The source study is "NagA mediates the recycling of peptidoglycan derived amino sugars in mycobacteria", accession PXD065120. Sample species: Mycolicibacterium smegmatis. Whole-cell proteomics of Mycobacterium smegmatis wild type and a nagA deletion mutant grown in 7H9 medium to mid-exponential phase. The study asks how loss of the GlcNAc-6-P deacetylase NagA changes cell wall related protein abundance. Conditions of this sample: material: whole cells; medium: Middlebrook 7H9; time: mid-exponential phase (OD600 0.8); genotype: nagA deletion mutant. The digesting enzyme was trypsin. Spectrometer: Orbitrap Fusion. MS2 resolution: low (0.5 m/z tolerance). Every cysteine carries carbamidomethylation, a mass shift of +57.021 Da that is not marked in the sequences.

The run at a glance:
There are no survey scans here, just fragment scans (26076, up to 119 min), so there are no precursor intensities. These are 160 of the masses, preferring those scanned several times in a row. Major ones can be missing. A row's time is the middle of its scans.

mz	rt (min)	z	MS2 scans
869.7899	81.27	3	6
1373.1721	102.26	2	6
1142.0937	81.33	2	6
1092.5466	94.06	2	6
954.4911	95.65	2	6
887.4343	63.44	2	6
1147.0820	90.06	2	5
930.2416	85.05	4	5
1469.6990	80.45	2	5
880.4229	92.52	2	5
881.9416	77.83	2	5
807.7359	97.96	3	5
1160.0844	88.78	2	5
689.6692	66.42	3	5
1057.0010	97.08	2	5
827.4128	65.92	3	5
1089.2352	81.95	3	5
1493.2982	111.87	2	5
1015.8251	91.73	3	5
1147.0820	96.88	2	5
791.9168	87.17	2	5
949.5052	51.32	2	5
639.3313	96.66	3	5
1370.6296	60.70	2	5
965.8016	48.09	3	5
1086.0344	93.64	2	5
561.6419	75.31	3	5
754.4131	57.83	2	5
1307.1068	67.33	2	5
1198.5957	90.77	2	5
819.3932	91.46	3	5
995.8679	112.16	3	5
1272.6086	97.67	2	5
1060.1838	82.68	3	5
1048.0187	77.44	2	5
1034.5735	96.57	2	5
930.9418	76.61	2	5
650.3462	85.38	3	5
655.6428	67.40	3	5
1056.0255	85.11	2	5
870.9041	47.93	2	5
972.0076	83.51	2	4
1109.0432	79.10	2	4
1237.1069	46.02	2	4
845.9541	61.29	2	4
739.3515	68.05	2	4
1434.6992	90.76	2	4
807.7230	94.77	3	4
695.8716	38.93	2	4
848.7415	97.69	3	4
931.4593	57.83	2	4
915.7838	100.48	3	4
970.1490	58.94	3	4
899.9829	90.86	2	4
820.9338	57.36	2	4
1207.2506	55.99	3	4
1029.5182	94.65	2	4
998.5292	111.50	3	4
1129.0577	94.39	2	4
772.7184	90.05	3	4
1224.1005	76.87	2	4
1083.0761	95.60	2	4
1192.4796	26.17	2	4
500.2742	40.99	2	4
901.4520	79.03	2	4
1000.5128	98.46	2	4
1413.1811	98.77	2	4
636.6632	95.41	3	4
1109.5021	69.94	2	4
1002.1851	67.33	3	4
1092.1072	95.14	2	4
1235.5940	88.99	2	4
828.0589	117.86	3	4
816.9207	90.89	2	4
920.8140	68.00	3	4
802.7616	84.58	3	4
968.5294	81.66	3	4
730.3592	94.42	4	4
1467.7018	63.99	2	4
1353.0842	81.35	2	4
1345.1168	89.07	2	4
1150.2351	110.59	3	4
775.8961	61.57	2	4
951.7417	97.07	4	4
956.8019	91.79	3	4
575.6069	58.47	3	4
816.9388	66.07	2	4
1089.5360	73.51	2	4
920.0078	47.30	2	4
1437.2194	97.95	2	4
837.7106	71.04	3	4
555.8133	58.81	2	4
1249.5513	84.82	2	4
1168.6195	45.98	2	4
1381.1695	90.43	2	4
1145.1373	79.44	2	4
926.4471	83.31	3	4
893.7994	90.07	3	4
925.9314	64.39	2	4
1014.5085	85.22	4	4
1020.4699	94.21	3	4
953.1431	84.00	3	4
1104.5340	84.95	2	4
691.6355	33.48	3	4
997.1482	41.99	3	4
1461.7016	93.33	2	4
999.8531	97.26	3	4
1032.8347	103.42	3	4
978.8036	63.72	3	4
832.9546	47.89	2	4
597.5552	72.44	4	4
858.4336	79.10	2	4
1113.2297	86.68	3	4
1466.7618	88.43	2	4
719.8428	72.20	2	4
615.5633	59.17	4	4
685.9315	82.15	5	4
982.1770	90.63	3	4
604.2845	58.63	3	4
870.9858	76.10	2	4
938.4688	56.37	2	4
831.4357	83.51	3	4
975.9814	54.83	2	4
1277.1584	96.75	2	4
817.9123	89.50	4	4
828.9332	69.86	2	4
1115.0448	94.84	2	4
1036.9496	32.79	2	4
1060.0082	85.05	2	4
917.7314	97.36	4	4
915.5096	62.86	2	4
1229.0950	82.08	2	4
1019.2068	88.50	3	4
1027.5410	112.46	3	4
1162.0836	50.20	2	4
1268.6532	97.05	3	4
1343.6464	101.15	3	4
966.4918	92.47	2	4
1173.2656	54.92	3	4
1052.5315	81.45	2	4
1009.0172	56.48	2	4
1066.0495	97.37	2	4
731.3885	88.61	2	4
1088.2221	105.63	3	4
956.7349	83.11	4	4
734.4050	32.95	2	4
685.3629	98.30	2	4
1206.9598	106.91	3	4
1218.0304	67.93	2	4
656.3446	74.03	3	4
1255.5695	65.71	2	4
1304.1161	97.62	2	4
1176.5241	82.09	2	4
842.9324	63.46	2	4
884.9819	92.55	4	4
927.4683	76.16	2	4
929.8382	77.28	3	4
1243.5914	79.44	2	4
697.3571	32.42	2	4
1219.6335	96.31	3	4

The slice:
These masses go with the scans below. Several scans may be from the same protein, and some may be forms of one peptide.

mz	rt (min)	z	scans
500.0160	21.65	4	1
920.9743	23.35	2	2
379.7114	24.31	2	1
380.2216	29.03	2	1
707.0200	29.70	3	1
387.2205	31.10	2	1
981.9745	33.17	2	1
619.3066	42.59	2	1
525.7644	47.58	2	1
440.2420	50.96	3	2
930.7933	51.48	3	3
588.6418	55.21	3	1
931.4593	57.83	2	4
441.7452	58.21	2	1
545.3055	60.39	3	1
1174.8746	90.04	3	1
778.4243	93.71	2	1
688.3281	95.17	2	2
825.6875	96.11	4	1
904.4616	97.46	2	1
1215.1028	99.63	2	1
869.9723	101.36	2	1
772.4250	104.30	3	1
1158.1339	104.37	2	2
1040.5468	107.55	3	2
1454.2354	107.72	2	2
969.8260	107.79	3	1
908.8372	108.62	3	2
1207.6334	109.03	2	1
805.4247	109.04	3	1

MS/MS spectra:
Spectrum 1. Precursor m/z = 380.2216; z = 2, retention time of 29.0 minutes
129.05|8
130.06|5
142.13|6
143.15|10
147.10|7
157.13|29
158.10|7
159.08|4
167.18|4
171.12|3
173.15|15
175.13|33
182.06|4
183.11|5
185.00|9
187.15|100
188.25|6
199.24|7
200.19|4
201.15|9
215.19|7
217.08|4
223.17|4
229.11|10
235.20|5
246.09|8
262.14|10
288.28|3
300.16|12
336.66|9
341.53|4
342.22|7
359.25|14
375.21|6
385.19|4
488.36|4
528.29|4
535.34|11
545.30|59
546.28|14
Identified fragments: {"y1 +R": 175.13, "y2 +A": 246.09, "y3 +L": 359.25, "y4 +E": 488.36, "y5 +G": 545.30, "b2 +TL": 215.19, "y1-18": 157.13, "y2-17": 229.11, "y3-17": 342.22, "y5-17": 528.29, "a2": 187.15, "y5 iso1": 546.28}
Best candidate: TLGELAR
How sure: probable
From: Non-ribosomal peptide synthetase (mps1, Q3L892)

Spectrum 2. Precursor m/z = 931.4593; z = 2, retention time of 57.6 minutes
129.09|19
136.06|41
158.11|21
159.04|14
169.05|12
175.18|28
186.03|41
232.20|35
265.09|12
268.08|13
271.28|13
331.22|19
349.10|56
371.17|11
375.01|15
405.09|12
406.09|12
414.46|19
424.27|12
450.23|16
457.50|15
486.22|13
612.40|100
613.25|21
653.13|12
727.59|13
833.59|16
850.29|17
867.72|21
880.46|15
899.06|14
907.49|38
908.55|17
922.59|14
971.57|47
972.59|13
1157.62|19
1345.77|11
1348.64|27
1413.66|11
Identified fragments: {"y1 +R": 175.18, "y2 +G": 232.20, "y3 +V": 331.22, "y6 +PAI": 612.40, "y7 +D": 727.59, "y9 +PM[+15.9949]": 971.57, "y9^2+": 486.22, "y11 +SV": 1157.62, "b2 +NA": 186.03, "b3 +Y": 349.10, "b4 +T": 450.23, "b2-17": 169.05, "a2 or y1-17": 158.11, "prec-18^2+": 922.59, "Imm-Y": 136.06, "y6 iso1": 613.25, "y9 iso1": 972.59}
Best candidate: NAYTPSASVPM[+15.9949]DPAIVGR
How sure: secure
From: Non-ribosomal peptide synthetase (mps1, Q3L892)

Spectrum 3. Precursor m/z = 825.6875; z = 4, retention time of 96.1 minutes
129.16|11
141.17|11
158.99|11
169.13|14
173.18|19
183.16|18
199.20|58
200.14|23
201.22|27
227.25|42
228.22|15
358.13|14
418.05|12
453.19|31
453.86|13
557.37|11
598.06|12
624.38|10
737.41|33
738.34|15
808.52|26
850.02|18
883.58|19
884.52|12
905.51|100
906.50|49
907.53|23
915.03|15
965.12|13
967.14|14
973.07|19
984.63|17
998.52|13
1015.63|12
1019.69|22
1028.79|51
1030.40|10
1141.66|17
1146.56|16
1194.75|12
Identified fragments: {"y7": 737.41, "y8 +A": 808.52, "y9 +P": 905.51, "y9^2+": 453.19, "y11 +QL": 1146.56, "b2 +IL": 227.25, "b20^2+": 1141.66, "y19-18^2+": 1015.63, "a2": 199.20, "Imm-W": 158.99, "y7 iso1": 738.34, "y9 iso1": 906.50}
Best candidate: ILLEDLNIAWAQHHSGQQVQLPAGGTSFLR
How sure: uncertain
From: Non-ribosomal peptide synthetase (mps1, Q3L892), if the peptide is right

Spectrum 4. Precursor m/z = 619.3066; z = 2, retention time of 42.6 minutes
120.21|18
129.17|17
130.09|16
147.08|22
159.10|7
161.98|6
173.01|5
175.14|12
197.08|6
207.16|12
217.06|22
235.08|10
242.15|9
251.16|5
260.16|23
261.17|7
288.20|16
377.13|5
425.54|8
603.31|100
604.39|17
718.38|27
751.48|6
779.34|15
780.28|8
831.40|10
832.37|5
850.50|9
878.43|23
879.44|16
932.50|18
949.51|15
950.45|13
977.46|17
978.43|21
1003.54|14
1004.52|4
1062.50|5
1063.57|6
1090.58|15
Identified fragments: {"y1 +R": 175.14, "y3 +TT": 377.13, "y5 +PE": 603.31, "y6 +D": 718.38, "y7 +L": 831.40, "y8 +T": 932.50, "y9 +A": 1003.54, "y10 +S": 1090.58, "b2 +FS": 235.08, "b10": 1063.57, "b2-18": 217.06, "b3-18": 288.20, "a2": 207.16, "y5 iso1": 604.39, "y7 iso1": 832.37, "y9 iso1": 1004.52}
Best candidate: FSATLDPETTR
How sure: secure
From: Non-ribosomal peptide synthetase (mps1, Q3L892)

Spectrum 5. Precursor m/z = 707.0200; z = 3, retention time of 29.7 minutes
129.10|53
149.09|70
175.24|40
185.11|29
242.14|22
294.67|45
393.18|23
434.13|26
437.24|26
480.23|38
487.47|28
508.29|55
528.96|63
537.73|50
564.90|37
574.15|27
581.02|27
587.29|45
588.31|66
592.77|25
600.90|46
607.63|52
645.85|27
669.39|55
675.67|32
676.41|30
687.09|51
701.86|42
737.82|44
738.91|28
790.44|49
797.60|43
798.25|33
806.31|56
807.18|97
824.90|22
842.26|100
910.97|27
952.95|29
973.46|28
Identified fragments: no assignments
Best candidate: unidentified

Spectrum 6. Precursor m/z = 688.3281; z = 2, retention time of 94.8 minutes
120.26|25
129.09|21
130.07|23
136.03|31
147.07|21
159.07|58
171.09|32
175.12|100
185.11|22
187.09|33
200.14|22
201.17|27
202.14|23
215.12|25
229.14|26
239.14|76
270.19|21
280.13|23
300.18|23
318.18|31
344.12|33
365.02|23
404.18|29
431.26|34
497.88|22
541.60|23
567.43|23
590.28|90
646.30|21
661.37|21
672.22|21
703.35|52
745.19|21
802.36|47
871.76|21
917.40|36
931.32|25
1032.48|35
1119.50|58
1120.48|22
Identified fragments: {"y1 +R": 175.12, "y3 +ND": 404.18, "y4 +W": 590.28, "y5 +I": 703.35, "y6 +V": 802.36, "y7 +D": 917.40, "y8 +D": 1032.48, "y9 +S": 1119.50, "b3 +[+42.0106]-TIS": 344.12, "b2-18": 239.14, "a2": 229.14, "Imm-W": 159.07, "y9 iso1": 1120.48}
Best candidate: [+42.0106]-TISDDVIWNDR
How sure: secure
From: Amidinotransferase (MSMEI_1379, I7FY62)

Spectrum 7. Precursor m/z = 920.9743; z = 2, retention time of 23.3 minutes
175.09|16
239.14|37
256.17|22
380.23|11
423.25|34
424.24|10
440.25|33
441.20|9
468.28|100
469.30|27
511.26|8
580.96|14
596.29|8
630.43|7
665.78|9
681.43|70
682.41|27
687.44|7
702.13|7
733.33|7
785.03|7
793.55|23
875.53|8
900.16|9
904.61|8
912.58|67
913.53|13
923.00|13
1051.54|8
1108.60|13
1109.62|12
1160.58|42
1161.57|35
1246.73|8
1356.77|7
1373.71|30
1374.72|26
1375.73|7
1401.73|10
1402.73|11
Identified fragments: {"y1 +R": 175.09, "y4 +PPA": 440.25, "y5 +A": 511.26, "y7 +VA": 681.43, "y11": 1051.54, "y12 +G": 1108.60, "y14 +QH": 1373.71, "y14^2+": 687.44, "y16^2+ +PD": 793.55, "b2 +VR": 256.17, "b4 +PD": 468.28, "b5 +Q": 596.29, "b6 +H": 733.33, "b11": 1160.58, "b11^2+": 580.96, "b12^2+ +V": 630.43, "b13^2+ +A": 665.78, "b14 +A": 1401.73, "y4-17": 423.25, "y14-17": 1356.77, "b2-17": 239.14, "y4-17 iso1": 424.24, "y4 iso1": 441.20, "b4 iso1": 469.30, "y7 iso1": 682.41, "b11 iso1": 1161.57, "y14 iso1": 1374.72}
Best candidate: VRPDQHGPSADVAAPPAR
How sure: secure
From: Amidinotransferase (MSMEI_1379, I7FY62)

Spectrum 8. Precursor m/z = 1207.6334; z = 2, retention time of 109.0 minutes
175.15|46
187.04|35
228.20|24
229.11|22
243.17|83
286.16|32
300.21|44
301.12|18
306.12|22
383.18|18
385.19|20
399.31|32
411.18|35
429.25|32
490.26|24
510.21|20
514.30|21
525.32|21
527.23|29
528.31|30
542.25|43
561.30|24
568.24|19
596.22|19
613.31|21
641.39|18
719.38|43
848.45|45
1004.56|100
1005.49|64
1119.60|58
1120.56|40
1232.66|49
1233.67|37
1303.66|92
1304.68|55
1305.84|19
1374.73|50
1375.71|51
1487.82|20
Identified fragments: {"y1 +R": 175.15, "y2 +M": 306.12, "y4 +AI": 490.26, "y5 +A": 561.30, "y7 +SA": 719.38, "y8 +E": 848.45, "y10 +GV": 1004.56, "y11 +D": 1119.60, "y12 +L": 1232.66, "y13 +A": 1303.66, "y14 +A": 1374.73, "y15 +L": 1487.82, "b2 +IE": 243.17, "b5 +LGE": 542.25, "b6 +V": 641.39, "b5-17": 525.32, "a4": 385.19, "a5": 514.30, "a6": 613.31, "y10 iso1": 1005.49, "y11 iso1": 1120.56, "y12 iso1": 1233.67, "y13 iso1": 1304.68, "y14 iso1": 1375.71}
Best candidate: IELGEVQSALAALDGVESAAAIMR
How sure: secure
From: Non-ribosomal peptide synthetase (mps1, Q3L892)

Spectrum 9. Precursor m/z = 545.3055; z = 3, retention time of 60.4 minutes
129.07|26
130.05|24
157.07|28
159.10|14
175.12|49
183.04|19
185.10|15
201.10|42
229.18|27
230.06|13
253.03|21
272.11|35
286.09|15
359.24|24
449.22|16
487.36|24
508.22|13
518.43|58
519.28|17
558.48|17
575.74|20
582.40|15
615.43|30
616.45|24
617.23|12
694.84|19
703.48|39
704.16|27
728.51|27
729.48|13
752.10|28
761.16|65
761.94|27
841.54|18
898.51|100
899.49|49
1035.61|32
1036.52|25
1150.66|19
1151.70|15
Identified fragments: {"y1 +R": 175.12, "y3 +AI": 359.24, "y4 +Q": 487.36, "y5 +Q": 615.43, "y6 +L": 728.51, "y7 +L": 841.54, "y8 +G": 898.51, "y9 +H": 1035.61, "y9^2+": 518.43, "y10 +D": 1150.66, "y10^2+": 575.74, "y13^2+ +GVV": 703.48, "y14^2+ +D": 761.16, "b2 +ID": 229.18, "b3 +G": 286.09, "y1-18": 157.07, "y14-18^2+": 752.10, "a2": 201.10, "y6 iso1": 729.48, "y8 iso1": 899.49, "y9 iso1": 1036.52, "y10 iso1": 1151.70}
Best candidate: IDGVVDHGLLQQAIR
How sure: secure
From: Non-ribosomal peptide synthetase (mps1, Q3L892)

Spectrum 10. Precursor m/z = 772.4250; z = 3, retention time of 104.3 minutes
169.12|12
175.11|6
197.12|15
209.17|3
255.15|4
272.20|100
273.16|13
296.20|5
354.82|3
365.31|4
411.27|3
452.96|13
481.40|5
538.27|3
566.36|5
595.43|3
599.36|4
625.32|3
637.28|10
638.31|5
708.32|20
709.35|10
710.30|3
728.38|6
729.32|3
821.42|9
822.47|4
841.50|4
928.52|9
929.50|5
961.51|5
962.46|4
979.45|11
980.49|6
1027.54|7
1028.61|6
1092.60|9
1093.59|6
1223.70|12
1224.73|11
Identified fragments: {"y1 +R": 175.11, "y2 +P": 272.20, "y5 +LVD": 599.36, "y6 +E": 728.38, "y7 +L": 841.50, "y8 +S": 928.52, "y9 +V": 1027.54, "y11 +PV": 1223.70, "b2 +AH": 209.17, "b5 +DEI": 566.36, "b6 +A": 637.28, "b7 +A": 708.32, "b7^2+": 354.82, "b8 +I": 821.42, "b8^2+": 411.27, "b10 +TG": 979.45, "b11 +L": 1092.60, "b12^2+ +P": 595.43, "y2-17": 255.15, "b10-18": 961.51, "a3": 296.20, "b6 iso1": 638.31, "b7 iso1": 709.35, "y6 iso1": 729.32, "b8 iso1": 822.47, "y8 iso1": 929.50, "b10-18 iso1": 962.46, "b10 iso1": 980.49, "b11 iso1": 1093.59, "y11 iso1": 1224.73}
Best candidate: AHDEIAAITGLPVVSLELVDPR
How sure: secure
From: Amidinotransferase (MSMEI_1379, I7FY62)

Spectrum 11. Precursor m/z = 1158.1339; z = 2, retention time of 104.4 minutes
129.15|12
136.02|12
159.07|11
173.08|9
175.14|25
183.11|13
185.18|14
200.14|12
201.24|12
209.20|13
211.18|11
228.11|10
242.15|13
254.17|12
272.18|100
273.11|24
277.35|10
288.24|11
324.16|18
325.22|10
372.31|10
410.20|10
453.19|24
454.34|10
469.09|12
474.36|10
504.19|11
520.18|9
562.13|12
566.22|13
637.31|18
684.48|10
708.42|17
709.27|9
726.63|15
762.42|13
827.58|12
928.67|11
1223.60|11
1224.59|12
The same neutral mass as scan 10, at another charge and at about the same time. Shared peaks include scan 10's b2, b5, b6, b7, y1, y2, y8 and y11.
Identified fragments: {"y1 +R": 175.14, "y2 +P": 272.18, "y8": 928.67, "y11 +PVV": 1223.60, "b2 +AH": 209.20, "b3 +D": 324.16, "b4 +E": 453.19, "b5 +I": 566.22, "b6 +A": 637.31, "b7 +A": 708.42, "y2-18": 254.17, "b4 iso1": 454.34, "b7 iso1": 709.27}
Best candidate: AHDEIAAITGLPVVSLELVDPR
How sure: probable
From: Amidinotransferase (MSMEI_1379, I7FY62)

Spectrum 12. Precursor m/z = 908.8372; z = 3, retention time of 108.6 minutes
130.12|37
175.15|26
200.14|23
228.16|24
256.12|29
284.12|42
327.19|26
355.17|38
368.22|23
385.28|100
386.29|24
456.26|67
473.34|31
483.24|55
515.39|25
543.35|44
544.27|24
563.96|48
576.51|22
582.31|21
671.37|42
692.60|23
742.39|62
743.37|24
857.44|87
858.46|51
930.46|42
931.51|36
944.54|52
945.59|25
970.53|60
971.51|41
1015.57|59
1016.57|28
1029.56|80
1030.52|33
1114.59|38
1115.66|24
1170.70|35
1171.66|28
Identified fragments: {"y5": 473.34, "y10": 944.54, "y11 +A": 1015.57, "y12 +V": 1114.59, "y14^2+ +QV": 671.37, "b9": 930.46, "b10 +V": 1029.56, "b10^2+": 515.39, "b13^2+ +PWA": 692.60, "y1-17": 130.12, "y2-18": 228.16, "y3-18": 327.19, "y10 iso1": 945.59, "y11 iso1": 1016.57, "b10 iso1": 1030.52, "y12 iso1": 1115.66}
Best candidate: YPVALTVADVPWAQVVAGEATLGAVVK
How sure: probable
From: Non-ribosomal peptide synthetase (mps1, Q3L892)

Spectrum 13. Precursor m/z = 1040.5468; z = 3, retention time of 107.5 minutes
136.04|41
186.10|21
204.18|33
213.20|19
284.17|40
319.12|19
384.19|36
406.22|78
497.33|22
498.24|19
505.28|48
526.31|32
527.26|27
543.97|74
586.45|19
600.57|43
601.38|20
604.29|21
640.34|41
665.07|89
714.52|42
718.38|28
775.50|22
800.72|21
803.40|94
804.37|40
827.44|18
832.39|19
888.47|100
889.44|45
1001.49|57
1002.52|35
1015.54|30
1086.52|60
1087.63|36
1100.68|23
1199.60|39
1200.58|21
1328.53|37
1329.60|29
Identified fragments: {"y2 +GK": 204.18, "y3 +D": 319.12, "y4 +S": 406.22, "y5 +V": 505.28, "y6 +V": 604.29, "y7 +N": 718.38, "y9 +GL": 888.47, "y10 +L": 1001.49, "y11 +V": 1100.68, "b5": 640.34, "b6 +Y": 803.40, "b8 +PD": 1015.54, "b9 +A": 1086.52, "b9^2+": 543.97, "b10 +I": 1199.60, "b10^2+": 600.57, "b11 +E": 1328.53, "b11^2+": 665.07, "b12^2+ +V": 714.52, "b14^2+ +AT": 800.72, "y2-18": 186.10, "a6": 775.50, "Imm-Y": 136.04, "b6 iso1": 804.37, "y9 iso1": 889.44, "y10 iso1": 1002.52, "b9 iso1": 1087.63, "b10 iso1": 1200.58, "b11 iso1": 1329.60}
Best candidate: RLQELYPDAIEVATADAYVLGLNVVSDGK
How sure: secure
From: Amidinotransferase (MSMEI_1379, I7FY62)

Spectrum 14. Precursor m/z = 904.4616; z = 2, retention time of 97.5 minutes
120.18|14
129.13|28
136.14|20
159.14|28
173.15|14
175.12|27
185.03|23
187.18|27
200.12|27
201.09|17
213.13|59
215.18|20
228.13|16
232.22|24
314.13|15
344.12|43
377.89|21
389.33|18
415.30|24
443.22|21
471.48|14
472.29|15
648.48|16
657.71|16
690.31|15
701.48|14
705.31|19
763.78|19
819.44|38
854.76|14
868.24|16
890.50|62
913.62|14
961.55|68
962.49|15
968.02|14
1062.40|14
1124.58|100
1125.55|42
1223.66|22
Identified fragments: {"y1 +R": 175.12, "y2 +G": 232.22, "y6": 648.48, "y7 +G": 705.31, "y8 +N": 819.44, "y9 +A": 890.50, "y10 +A": 961.55, "y11 +Y": 1124.58, "y12 +V": 1223.66, "b2 +AG": 129.13, "y2-17": 215.18, "y3-17": 314.13, "Imm-F": 120.18, "Imm-Y": 136.14, "y10 iso1": 962.49, "y11 iso1": 1125.55}
Best candidate: AGLPDMVYAANGGFIVGR
How sure: secure
From: Amidinotransferase (MSMEI_1379, I7FY62)

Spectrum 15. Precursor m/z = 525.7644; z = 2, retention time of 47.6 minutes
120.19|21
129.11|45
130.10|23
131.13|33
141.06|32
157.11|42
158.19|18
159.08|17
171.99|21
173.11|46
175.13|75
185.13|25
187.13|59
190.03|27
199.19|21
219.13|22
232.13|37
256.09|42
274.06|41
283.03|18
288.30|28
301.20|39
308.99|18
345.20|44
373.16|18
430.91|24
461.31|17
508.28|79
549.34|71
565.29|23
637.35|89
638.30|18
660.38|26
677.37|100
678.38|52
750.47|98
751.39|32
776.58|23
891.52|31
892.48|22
Identified fragments: {"y1 +R": 175.13, "y2 +G": 232.13, "y3 +L": 345.20, "y4 +Y": 508.28, "y5 +E": 637.35, "y6 +L": 750.47, "b2 +DG": 173.11, "b3 +Q": 301.20, "y1-18": 157.11, "y7-18^2+": 430.91, "b3-18": 283.03, "y5 iso1": 638.30, "y6 iso1": 751.39}
Best candidate: DGQLEYLGR
How sure: secure
From: Non-ribosomal peptide synthetase (mps1, Q3L892)

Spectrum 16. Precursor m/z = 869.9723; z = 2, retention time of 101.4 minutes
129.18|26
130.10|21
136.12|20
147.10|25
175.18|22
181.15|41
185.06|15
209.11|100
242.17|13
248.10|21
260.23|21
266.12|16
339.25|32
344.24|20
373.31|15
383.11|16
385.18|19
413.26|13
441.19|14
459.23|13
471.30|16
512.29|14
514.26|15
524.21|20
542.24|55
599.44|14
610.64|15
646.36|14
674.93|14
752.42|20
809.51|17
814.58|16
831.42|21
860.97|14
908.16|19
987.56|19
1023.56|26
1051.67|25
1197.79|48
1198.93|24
Identified fragments: {"y1 +K": 147.10, "y2 +L": 260.23, "y3 +L": 373.31, "y7": 831.42, "y9 +GV": 987.56, "y11 +PI": 1197.79, "y11^2+": 599.44, "b2 +HA": 209.11, "b3 +G": 266.12, "b4 +F": 413.26, "b5 +E": 542.24, "b7 +PI": 752.42, "b8 +G": 809.51, "b10 +VD": 1023.56, "b10^2+": 512.29, "y1-18": 129.18, "y2-18": 242.17, "b3-18": 248.10, "b5-18": 524.21, "a2": 181.15, "a4": 385.18, "a5": 514.26, "prec-18^2+": 860.97, "y11 iso1": 1198.93}
Best candidate: HAGFEPIGVDLTELLK
How sure: secure
From: Amidinotransferase (MSMEI_1379, I7FY62)

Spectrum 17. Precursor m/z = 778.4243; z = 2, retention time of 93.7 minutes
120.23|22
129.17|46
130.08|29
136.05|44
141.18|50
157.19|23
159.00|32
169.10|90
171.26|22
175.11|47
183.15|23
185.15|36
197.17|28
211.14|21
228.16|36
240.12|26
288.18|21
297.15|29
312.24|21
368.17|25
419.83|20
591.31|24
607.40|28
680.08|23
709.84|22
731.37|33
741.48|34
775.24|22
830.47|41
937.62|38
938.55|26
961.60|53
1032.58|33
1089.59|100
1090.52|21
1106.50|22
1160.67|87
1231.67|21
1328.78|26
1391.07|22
Identified fragments: {"y1 +R": 175.11, "y6": 731.37, "y7 +V": 830.47, "y8 +M": 961.60, "y9 +A": 1032.58, "y10 +G": 1089.59, "y11 +A": 1160.67, "y12 +A": 1231.67, "y13 +P": 1328.78, "b2 +LN": 228.16, "y1-18": 157.19, "y12-18^2+": 607.40, "b2-17": 211.14, "a3": 297.15, "a4": 368.17, "Imm-W": 159.00, "y10 iso1": 1090.52}
Best candidate: LNPAAGAMVSALWVR
How sure: secure
From: Non-ribosomal peptide synthetase (mps1, Q3L892)

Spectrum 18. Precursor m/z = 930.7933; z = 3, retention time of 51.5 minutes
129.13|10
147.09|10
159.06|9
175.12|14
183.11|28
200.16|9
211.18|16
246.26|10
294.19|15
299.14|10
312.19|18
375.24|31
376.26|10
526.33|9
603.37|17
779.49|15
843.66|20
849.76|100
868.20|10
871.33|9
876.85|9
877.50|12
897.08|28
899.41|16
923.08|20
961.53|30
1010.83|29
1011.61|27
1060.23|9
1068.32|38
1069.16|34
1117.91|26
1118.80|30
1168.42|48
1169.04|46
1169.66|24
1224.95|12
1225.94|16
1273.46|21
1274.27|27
Identified fragments: {"y1 +R": 175.12, "y3 +LS": 375.24, "y5 +ID": 603.37, "y10": 1118.80, "y15^2+": 868.20, "y18^2+ +VEG": 1010.83, "y19^2+ +D": 1068.32, "y20^2+ +V": 1117.91, "y21^2+ +T": 1168.42, "y22^2+ +I": 1224.95, "y23^2+ +P": 1273.46, "b3 +SGT": 246.26, "y3 iso1": 376.26}
Best candidate: SGTPITVDVEGHGRHEELASDIDLSR
How sure: probable
From: Non-ribosomal peptide synthetase (mps1, Q3L892)

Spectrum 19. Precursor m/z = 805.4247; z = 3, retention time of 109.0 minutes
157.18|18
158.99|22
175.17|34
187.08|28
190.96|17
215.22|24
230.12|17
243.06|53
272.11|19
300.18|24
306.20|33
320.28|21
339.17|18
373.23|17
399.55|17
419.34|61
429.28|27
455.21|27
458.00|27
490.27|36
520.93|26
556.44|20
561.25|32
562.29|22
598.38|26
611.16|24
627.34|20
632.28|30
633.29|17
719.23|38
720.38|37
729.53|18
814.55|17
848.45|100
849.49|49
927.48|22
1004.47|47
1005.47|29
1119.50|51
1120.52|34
Same neutral mass as scan 8, in a different charge state and at about the same time. Recurring here: scan 8's b2, y1, y2, y4, y5, y7, y10 and y11.
Identified fragments: {"y1 +R": 175.17, "y2 +M": 306.20, "y3 +I": 419.34, "y4 +A": 490.27, "y5 +A": 561.25, "y6 +A": 632.28, "y7 +S": 719.23, "y10 +GVE": 1004.47, "y11 +D": 1119.50, "b2 +IE": 243.06, "b9": 927.48, "b10^2+ +L": 520.93, "b11^2+ +A": 556.44, "y17-18^2+": 814.55, "b3-17": 339.17, "y8 or b17^2+": 848.45, "y10 iso1": 1005.47}
Best candidate: IELGEVQSALAALDGVESAAAIMR
How sure: secure
From: Non-ribosomal peptide synthetase (mps1, Q3L892)

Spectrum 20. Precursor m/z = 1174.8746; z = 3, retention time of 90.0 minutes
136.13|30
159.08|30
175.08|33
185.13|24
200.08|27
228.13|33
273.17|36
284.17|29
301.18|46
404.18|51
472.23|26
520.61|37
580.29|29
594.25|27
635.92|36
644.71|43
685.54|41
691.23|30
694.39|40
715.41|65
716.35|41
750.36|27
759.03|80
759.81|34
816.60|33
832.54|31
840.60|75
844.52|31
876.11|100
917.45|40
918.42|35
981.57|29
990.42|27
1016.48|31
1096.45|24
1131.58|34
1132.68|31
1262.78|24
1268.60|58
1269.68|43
Identified fragments: {"y1 +R": 175.08, "y3 +TQ": 404.18, "y6 +PVD": 715.41, "y7 +T": 816.60, "y8 +T": 917.45, "y9 +V": 1016.48, "y10 +D": 1131.58, "y11 +M": 1262.78, "b2 +HY": 301.18, "b6": 691.23, "b10^2+": 594.25, "b11^2+ +T": 644.71, "b12^2+ +V": 694.39, "b13^2+ +E": 759.03, "b14^2+ +Y": 840.60, "b15^2+ +A": 876.11, "b2-17": 284.17, "a2": 273.17, "Imm-Y": 136.13, "Imm-W": 159.08}
Best candidate: HYAM[+15.9949]TAPDHFTVEYAINPWMDVTTPVDTQR
How sure: secure
From: Amidinotransferase (MSMEI_1379, I7FY62)

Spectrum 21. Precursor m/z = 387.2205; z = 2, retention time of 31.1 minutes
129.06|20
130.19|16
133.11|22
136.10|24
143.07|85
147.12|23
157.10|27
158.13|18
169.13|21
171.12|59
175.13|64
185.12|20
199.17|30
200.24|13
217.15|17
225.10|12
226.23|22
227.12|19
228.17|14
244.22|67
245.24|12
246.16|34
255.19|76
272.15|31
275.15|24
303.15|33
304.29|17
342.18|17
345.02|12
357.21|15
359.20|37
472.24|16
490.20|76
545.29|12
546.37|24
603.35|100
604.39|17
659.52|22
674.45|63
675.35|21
Identified fragments: {"y1 +R": 175.13, "y2 +P": 272.15, "y3 +S": 359.20, "y4 +M": 490.20, "y5 +L": 603.35, "y6 +A": 674.45, "b2 +VA": 171.12, "y1-18": 157.10, "y2-17": 255.19, "y3-17": 342.18, "y4-18": 472.24, "a2": 143.07, "y5 iso1": 604.39, "y6 iso1": 675.35}
Best candidate: VALMSPR
How sure: secure
From: Non-ribosomal peptide synthetase (mps1, Q3L892)

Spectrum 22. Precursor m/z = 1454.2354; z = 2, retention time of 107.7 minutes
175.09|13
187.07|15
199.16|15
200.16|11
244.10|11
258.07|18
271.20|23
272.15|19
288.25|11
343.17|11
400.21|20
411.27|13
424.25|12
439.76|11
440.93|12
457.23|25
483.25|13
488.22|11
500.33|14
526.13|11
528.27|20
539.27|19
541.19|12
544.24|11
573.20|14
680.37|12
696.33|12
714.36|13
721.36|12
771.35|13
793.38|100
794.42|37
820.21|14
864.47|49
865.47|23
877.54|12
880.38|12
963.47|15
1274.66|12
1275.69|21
Identified fragments: {"y1 +R": 175.09, "y2 +P": 272.15, "y4 +AG": 400.21, "y8": 793.38, "y9 +A": 864.47, "y10 +V": 963.47, "y13 +PTL": 1274.66, "b2 +DA": 187.07, "b3 +A": 258.07, "b5 +QA": 457.23, "b7 +AW": 714.36, "b8 +G": 771.35, "a6": 500.33, "b6 or y5": 528.27, "y7 or b7-18": 696.33, "y8 iso1": 794.42, "y9 iso1": 865.47}
Best candidate: DAAQAAWGSVLEGFETPTLVAPPAQAGPR
How sure: secure
From: Non-ribosomal peptide synthetase (mps1, Q3L892)

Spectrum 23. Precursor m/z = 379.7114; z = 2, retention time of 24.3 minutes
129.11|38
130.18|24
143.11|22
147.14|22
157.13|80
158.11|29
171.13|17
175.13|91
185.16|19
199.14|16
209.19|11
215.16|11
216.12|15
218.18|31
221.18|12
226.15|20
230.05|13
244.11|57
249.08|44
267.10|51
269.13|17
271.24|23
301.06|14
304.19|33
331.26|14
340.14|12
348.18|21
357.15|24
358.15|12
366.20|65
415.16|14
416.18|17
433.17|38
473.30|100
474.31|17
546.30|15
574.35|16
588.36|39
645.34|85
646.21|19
Identified fragments: {"y1 +R": 175.13, "y4 +GAL": 416.18, "y5 +G": 473.30, "y6 +D": 588.36, "y7 +G": 645.34, "b2 +LG": 171.13, "y1-18": 157.13, "a2": 143.11, "y5 iso1": 474.31, "y7 iso1": 646.21}
Best candidate: LGDGGALR
How sure: secure
From: Non-ribosomal peptide synthetase (mps1, Q3L892)

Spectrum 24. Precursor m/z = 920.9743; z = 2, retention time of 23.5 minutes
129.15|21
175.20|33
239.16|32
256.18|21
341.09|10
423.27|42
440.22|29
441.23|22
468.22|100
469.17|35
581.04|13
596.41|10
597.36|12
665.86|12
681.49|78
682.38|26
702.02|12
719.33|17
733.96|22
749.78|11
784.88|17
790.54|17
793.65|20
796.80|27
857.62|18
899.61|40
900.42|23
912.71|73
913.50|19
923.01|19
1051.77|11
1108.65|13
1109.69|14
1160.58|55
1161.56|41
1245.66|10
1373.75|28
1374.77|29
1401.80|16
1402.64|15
Same precursor as scan 7 and at about the same time. Recurring here: that scan's b14, y1, y4, y7, y11, y12, y14 and y16^2+.
Identified fragments: {"y1 +R": 175.20, "y4 +PPA": 440.22, "y7 +VAA": 681.49, "y11": 1051.77, "y12 +G": 1108.65, "y13 +H": 1245.66, "y14 +Q": 1373.75, "y16^2+ +PD": 793.65, "b2 +VR": 256.18, "b4 +PD": 468.22, "b5 +Q": 596.41, "b7 +HG": 790.54, "b11": 1160.58, "b11^2+": 581.04, "b13^2+ +VA": 665.86, "b14 +A": 1401.80, "y4-17": 423.27, "b2-17": 239.16, "b4 iso1": 469.17, "y7 iso1": 682.38, "b11 iso1": 1161.56, "y14 iso1": 1374.77, "b14 iso1": 1402.64}
Best candidate: VRPDQHGPSADVAAPPAR
How sure: secure
From: Amidinotransferase (MSMEI_1379, I7FY62)

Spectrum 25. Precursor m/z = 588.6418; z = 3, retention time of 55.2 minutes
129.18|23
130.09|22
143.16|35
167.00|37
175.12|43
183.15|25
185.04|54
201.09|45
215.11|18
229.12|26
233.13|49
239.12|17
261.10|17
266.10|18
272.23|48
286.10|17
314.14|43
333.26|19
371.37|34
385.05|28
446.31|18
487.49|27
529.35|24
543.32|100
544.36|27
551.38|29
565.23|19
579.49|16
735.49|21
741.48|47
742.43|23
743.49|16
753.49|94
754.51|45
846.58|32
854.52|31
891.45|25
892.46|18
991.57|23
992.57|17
Identified fragments: {"y1 +R": 175.12, "y3 +TG": 333.26, "y4 +L": 446.31, "y5 +P": 543.32, "y5^2+": 272.23, "y7 +PL": 753.49, "y8 +T": 854.52, "y9 +H": 991.57, "b2 +EM": 261.10, "y2-17": 215.11, "y7-18": 735.49, "y9-18^2+": 487.49, "y10-18^2+": 551.38, "b3-18": 314.14, "b4-18": 385.05, "a2": 233.13, "y5 iso1": 544.36, "y7 iso1": 754.51, "y9 iso1": 992.57}
Best candidate: EMAAEIQHTPLPLTGR
How sure: secure
From: Non-ribosomal peptide synthetase (mps1, Q3L892)

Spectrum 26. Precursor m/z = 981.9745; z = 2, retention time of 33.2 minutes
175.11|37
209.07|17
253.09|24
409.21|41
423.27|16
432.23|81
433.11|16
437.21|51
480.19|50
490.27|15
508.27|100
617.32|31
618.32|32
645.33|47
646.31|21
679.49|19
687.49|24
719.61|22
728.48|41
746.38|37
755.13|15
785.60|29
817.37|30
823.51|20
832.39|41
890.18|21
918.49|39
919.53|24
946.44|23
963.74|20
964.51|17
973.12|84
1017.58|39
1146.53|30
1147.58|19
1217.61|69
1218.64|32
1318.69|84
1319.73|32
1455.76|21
Identified fragments: {"y1 +R": 175.11, "y3 +AW": 432.23, "y5 +AD": 618.32, "y8 +TAQ": 918.49, "y9 +V": 1017.58, "y10 +E": 1146.53, "y11 +A": 1217.61, "y12 +T": 1318.69, "y13 +H": 1455.76, "y13^2+": 728.48, "y15^2+ +HA": 832.39, "y16^2+ +D": 890.18, "b4": 437.21, "b5 +A": 508.27, "b6 +H": 645.33, "b9 +TAE": 946.44, "y13-18^2+": 719.61, "y14-18^2+": 755.13, "y15-18^2+": 823.51, "b5-18": 490.27, "a4": 409.21, "a6": 617.32, "y6 or b7": 746.38, "y7 or b8": 817.37, "prec-18^2+": 973.12, "y3 iso1": 433.11, "b6 iso1": 646.31, "y8 iso1": 919.53, "y10 iso1": 1147.58, "y11 iso1": 1218.64, "y12 iso1": 1319.73}
Best candidate: LADHAHTAEVTAQADAWR
How sure: secure
From: Non-ribosomal peptide synthetase (mps1, Q3L892)

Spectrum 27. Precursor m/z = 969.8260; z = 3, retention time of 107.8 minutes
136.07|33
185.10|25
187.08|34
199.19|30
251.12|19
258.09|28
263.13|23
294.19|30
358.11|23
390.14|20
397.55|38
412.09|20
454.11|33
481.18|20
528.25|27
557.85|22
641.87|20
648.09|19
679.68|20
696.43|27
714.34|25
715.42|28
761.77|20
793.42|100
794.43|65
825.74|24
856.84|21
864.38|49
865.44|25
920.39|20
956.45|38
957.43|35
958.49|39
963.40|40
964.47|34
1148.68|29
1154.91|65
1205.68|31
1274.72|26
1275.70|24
Same neutral mass as scan 22, in a different charge state and at about the same time. The peaks in common include that scan's b2, b3, b7, y8, y9, y10 and y13.
Identified fragments: {"y7": 696.43, "y8 +P": 793.42, "y9 +A": 864.38, "y10 +V": 963.40, "y13 +PTL": 1274.72, "b2 +DA": 187.08, "b3 +A": 258.09, "b7": 714.34, "b23^2+": 1154.91, "b17-18^2+": 856.84, "a4": 358.11, "y5 or b6": 528.25, "y8 iso1": 794.43, "y9 iso1": 865.44, "y13 iso1": 1275.70}
Best candidate: DAAQAAWGSVLEGFETPTLVAPPAQAGPR
How sure: probable
From: Non-ribosomal peptide synthetase (mps1, Q3L892)

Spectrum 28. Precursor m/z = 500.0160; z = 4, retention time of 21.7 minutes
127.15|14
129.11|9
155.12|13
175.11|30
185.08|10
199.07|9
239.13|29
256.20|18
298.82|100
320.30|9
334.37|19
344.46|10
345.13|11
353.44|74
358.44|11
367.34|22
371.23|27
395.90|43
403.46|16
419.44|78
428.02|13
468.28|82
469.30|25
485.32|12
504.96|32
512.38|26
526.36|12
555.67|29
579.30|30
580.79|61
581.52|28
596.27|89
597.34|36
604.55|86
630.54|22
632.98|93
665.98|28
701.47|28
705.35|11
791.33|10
Relative to scan 7, this peptide measures about 156.10 Da heavier. The peaks in common include that scan's b2, b4, b11^2+, b12^2+, b13^2+ and y1.
Identified fragments: {"y1 +R": 175.11, "y6^2+": 334.37, "y8^2+ +VA": 419.44, "y10^2+ +AD": 512.38, "y11^3+ +S": 371.23, "y12^2+ +P": 604.55, "y12^3+": 403.46, "y13^2+ +G": 632.98, "b2 +VR": 256.20, "b4 +PD": 468.28, "b6^2+ +QH": 367.34, "b7^2+ +G": 395.90, "b11^2+": 580.79, "b12^2+ +V": 630.54, "b13^2+ +A": 665.98, "b2-17": 239.13, "a6": 705.35, "b5^2+ or y5^2+": 298.82, "b5-17 or y5-17": 579.30, "y5 or b5": 596.27, "b14^2+ or y14^2+": 701.47, "b4 iso1": 469.30}
Best candidate: VRPDQHGPSADVAAPPARR
How sure: secure
From: Amidinotransferase (MSMEI_1379, I7FY62)

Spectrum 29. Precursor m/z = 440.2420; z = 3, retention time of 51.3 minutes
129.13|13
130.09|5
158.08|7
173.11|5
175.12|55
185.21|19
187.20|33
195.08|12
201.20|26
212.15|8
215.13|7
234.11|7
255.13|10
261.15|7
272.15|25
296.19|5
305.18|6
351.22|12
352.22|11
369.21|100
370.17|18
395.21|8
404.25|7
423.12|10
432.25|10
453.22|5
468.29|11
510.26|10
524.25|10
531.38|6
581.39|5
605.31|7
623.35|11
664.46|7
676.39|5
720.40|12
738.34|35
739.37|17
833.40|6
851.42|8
Identified fragments: {"y1 +R": 175.12, "y2 +P": 272.15, "y3 +P": 369.21, "y3^2+": 185.21, "y4 +V": 468.29, "y5 +L": 581.39, "b4": 423.12, "b5 +T": 524.25, "b6 +V": 623.35, "b7 +D": 738.34, "b8 +L": 851.42, "y1-17": 158.08, "y2-17": 255.13, "y3-18": 351.22, "b6-18": 605.31, "b7-18": 720.40, "b8-18": 833.40, "a2": 201.20, "a4": 395.21, "y3 iso1": 370.17, "b7 iso1": 739.37}
Best candidate: DLGHTVDLVPPR
How sure: secure
From: Amidinotransferase (MSMEI_1379, I7FY62)

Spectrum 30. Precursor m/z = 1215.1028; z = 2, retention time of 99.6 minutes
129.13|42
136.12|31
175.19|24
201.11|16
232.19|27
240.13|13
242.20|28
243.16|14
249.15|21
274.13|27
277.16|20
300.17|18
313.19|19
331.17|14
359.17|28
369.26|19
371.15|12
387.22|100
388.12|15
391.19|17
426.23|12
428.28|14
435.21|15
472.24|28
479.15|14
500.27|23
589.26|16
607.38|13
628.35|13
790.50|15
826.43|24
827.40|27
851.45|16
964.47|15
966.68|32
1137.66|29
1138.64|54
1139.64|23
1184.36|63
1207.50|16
Identified fragments: {"y1 +R": 175.19, "y2 +G": 232.19, "y7": 826.43, "y10 +PTI": 1137.66, "b2 +YL": 277.16, "b3 +N": 391.19, "b5 +SE": 607.38, "b5-18": 589.26, "a2": 249.15}
Best candidate: YLNSEVELGGTEPTIGFNYLGR
How sure: probable
From: Non-ribosomal peptide synthetase (mps1, Q3L892)

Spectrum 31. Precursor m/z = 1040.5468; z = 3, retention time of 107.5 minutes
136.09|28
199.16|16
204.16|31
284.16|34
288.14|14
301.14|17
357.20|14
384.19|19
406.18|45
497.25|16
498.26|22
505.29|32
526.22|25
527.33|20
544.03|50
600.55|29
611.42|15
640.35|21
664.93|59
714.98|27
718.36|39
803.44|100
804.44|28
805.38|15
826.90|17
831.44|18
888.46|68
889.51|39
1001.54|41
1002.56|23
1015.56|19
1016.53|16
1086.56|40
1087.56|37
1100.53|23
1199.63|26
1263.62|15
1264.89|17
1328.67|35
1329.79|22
Same precursor as scan 13 and at about the same time. Recurring here: that scan's b11^2+, y2, y4, y5, y7, y9, y10 and y11.
Identified fragments: {"y2 +GK": 204.16, "y4 +SD": 406.18, "y5 +V": 505.29, "y7 +NV": 718.36, "y8 +L": 831.44, "y9 +G": 888.46, "y10 +L": 1001.54, "y11 +V": 1100.53, "y12 +Y": 1263.62, "b5": 640.35, "b6 +Y": 803.44, "b8 +PD": 1015.56, "b9 +A": 1086.56, "b9^2+": 544.03, "b10 +I": 1199.63, "b10^2+": 600.55, "b11 +E": 1328.67, "b11^2+": 664.93, "y3-18": 301.14, "b15-18^2+": 826.90, "Imm-Y": 136.09, "b6 iso1": 804.44, "y9 iso1": 889.51, "y10 iso1": 1002.56, "b8 iso1": 1016.53, "b11 iso1": 1329.79}
Best candidate: RLQELYPDAIEVATADAYVLGLNVVSDGK
How sure: secure
From: Amidinotransferase (MSMEI_1379, I7FY62)

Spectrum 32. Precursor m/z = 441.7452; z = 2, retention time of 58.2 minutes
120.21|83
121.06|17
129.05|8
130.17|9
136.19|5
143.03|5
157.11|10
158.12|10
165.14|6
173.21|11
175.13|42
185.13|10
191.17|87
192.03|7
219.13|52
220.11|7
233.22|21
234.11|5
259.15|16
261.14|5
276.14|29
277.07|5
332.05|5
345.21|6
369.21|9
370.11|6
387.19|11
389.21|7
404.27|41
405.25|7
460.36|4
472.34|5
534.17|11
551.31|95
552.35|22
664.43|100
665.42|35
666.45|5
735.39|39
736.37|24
Identified fragments: {"y1 +R": 175.13, "y2 +T": 276.14, "y3 +Q": 404.27, "y4 +F": 551.31, "y5 +L": 664.43, "y6 +A": 735.39, "b2 +FA": 219.13, "y1-18": 157.11, "y2-17": 259.15, "y3-17": 387.19, "a2": 191.17, "y3 iso1": 405.25, "y4 iso1": 552.35, "y5 iso1": 665.42, "y6 iso1": 736.37}
Best candidate: FALFQTR
How sure: secure
From: Non-ribosomal peptide synthetase (mps1, Q3L892)

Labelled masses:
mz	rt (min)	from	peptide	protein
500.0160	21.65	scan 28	VRPDQHGPSADVAAPPARR	Amidinotransferase (I7FY62)
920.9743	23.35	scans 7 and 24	VRPDQHGPSADVAAPPAR	Amidinotransferase (I7FY62)
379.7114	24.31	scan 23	LGDGGALR	mps1
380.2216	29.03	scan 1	TLGELAR	mps1
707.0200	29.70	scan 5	not assigned	-
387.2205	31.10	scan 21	VALMSPR	mps1
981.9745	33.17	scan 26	LADHAHTAEVTAQADAWR	mps1
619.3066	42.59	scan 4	FSATLDPETTR	mps1
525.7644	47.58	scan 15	DGQLEYLGR	mps1
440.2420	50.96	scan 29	DLGHTVDLVPPR	Amidinotransferase (I7FY62)
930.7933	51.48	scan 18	SGTPITVDVEGHGRHEELASDIDLSR	mps1
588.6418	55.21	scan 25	EMAAEIQHTPLPLTGR	mps1
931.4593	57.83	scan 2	NAYTPSASVPM[+15.9949]DPAIVGR	mps1
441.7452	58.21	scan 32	FALFQTR	mps1
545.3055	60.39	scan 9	IDGVVDHGLLQQAIR	mps1
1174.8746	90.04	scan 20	HYAM[+15.9949]TAPDHFTVEYAINPWMDVTTPVDTQR	Amidinotransferase (I7FY62)
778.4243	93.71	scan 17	LNPAAGAMVSALWVR	mps1
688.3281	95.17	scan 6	[+42.0106]-TISDDVIWNDR	Amidinotransferase (I7FY62)
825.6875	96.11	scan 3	ILLEDLNIAWAQHHSGQQVQLPAGGTSFLR (uncertain)	mps1, if the peptide is right
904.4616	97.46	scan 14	AGLPDMVYAANGGFIVGR	Amidinotransferase (I7FY62)
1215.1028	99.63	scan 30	YLNSEVELGGTEPTIGFNYLGR	mps1
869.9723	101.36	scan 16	HAGFEPIGVDLTELLK	Amidinotransferase (I7FY62)
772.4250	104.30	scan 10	AHDEIAAITGLPVVSLELVDPR	Amidinotransferase (I7FY62)
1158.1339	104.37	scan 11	AHDEIAAITGLPVVSLELVDPR	Amidinotransferase (I7FY62)
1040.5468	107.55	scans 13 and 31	RLQELYPDAIEVATADAYVLGLNVVSDGK	Amidinotransferase (I7FY62)
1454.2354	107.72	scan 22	DAAQAAWGSVLEGFETPTLVAPPAQAGPR	mps1
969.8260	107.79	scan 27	DAAQAAWGSVLEGFETPTLVAPPAQAGPR	mps1
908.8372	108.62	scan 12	YPVALTVADVPWAQVVAGEATLGAVVK	mps1
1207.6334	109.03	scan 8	IELGEVQSALAALDGVESAAAIMR	mps1
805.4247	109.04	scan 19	IELGEVQSALAALDGVESAAAIMR	mps1

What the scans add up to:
- Scans 1, 2, 4, 8, 9, 12, 15, 17, 18, 19, 21, 22, 23, 25, 26, 27, 30 and 32: 16 peptides of Non-ribosomal peptide synthetase (mps1, Q3L892). These scans cover residues 38-52, 101-116, 120-126, 219-236, 332-339, 512-518, 834-842, 854-877, 1130-1144, 1199-1216, 1241-1251, 1284-1309, 1318-1344, 1364-1385, 1691-1719 and 1733-1739 of its 3431 residues. Scan 3 may belong here too.
- Scans 6, 7, 10, 11, 13, 14, 16, 20, 24, 28, 29 and 31: 9 peptides of Amidinotransferase (MSMEI_1379, I7FY62). These scans cover residues 11-40, 45-74, 88-117, 179-200, 230-258 and 275-290 of its 304 residues.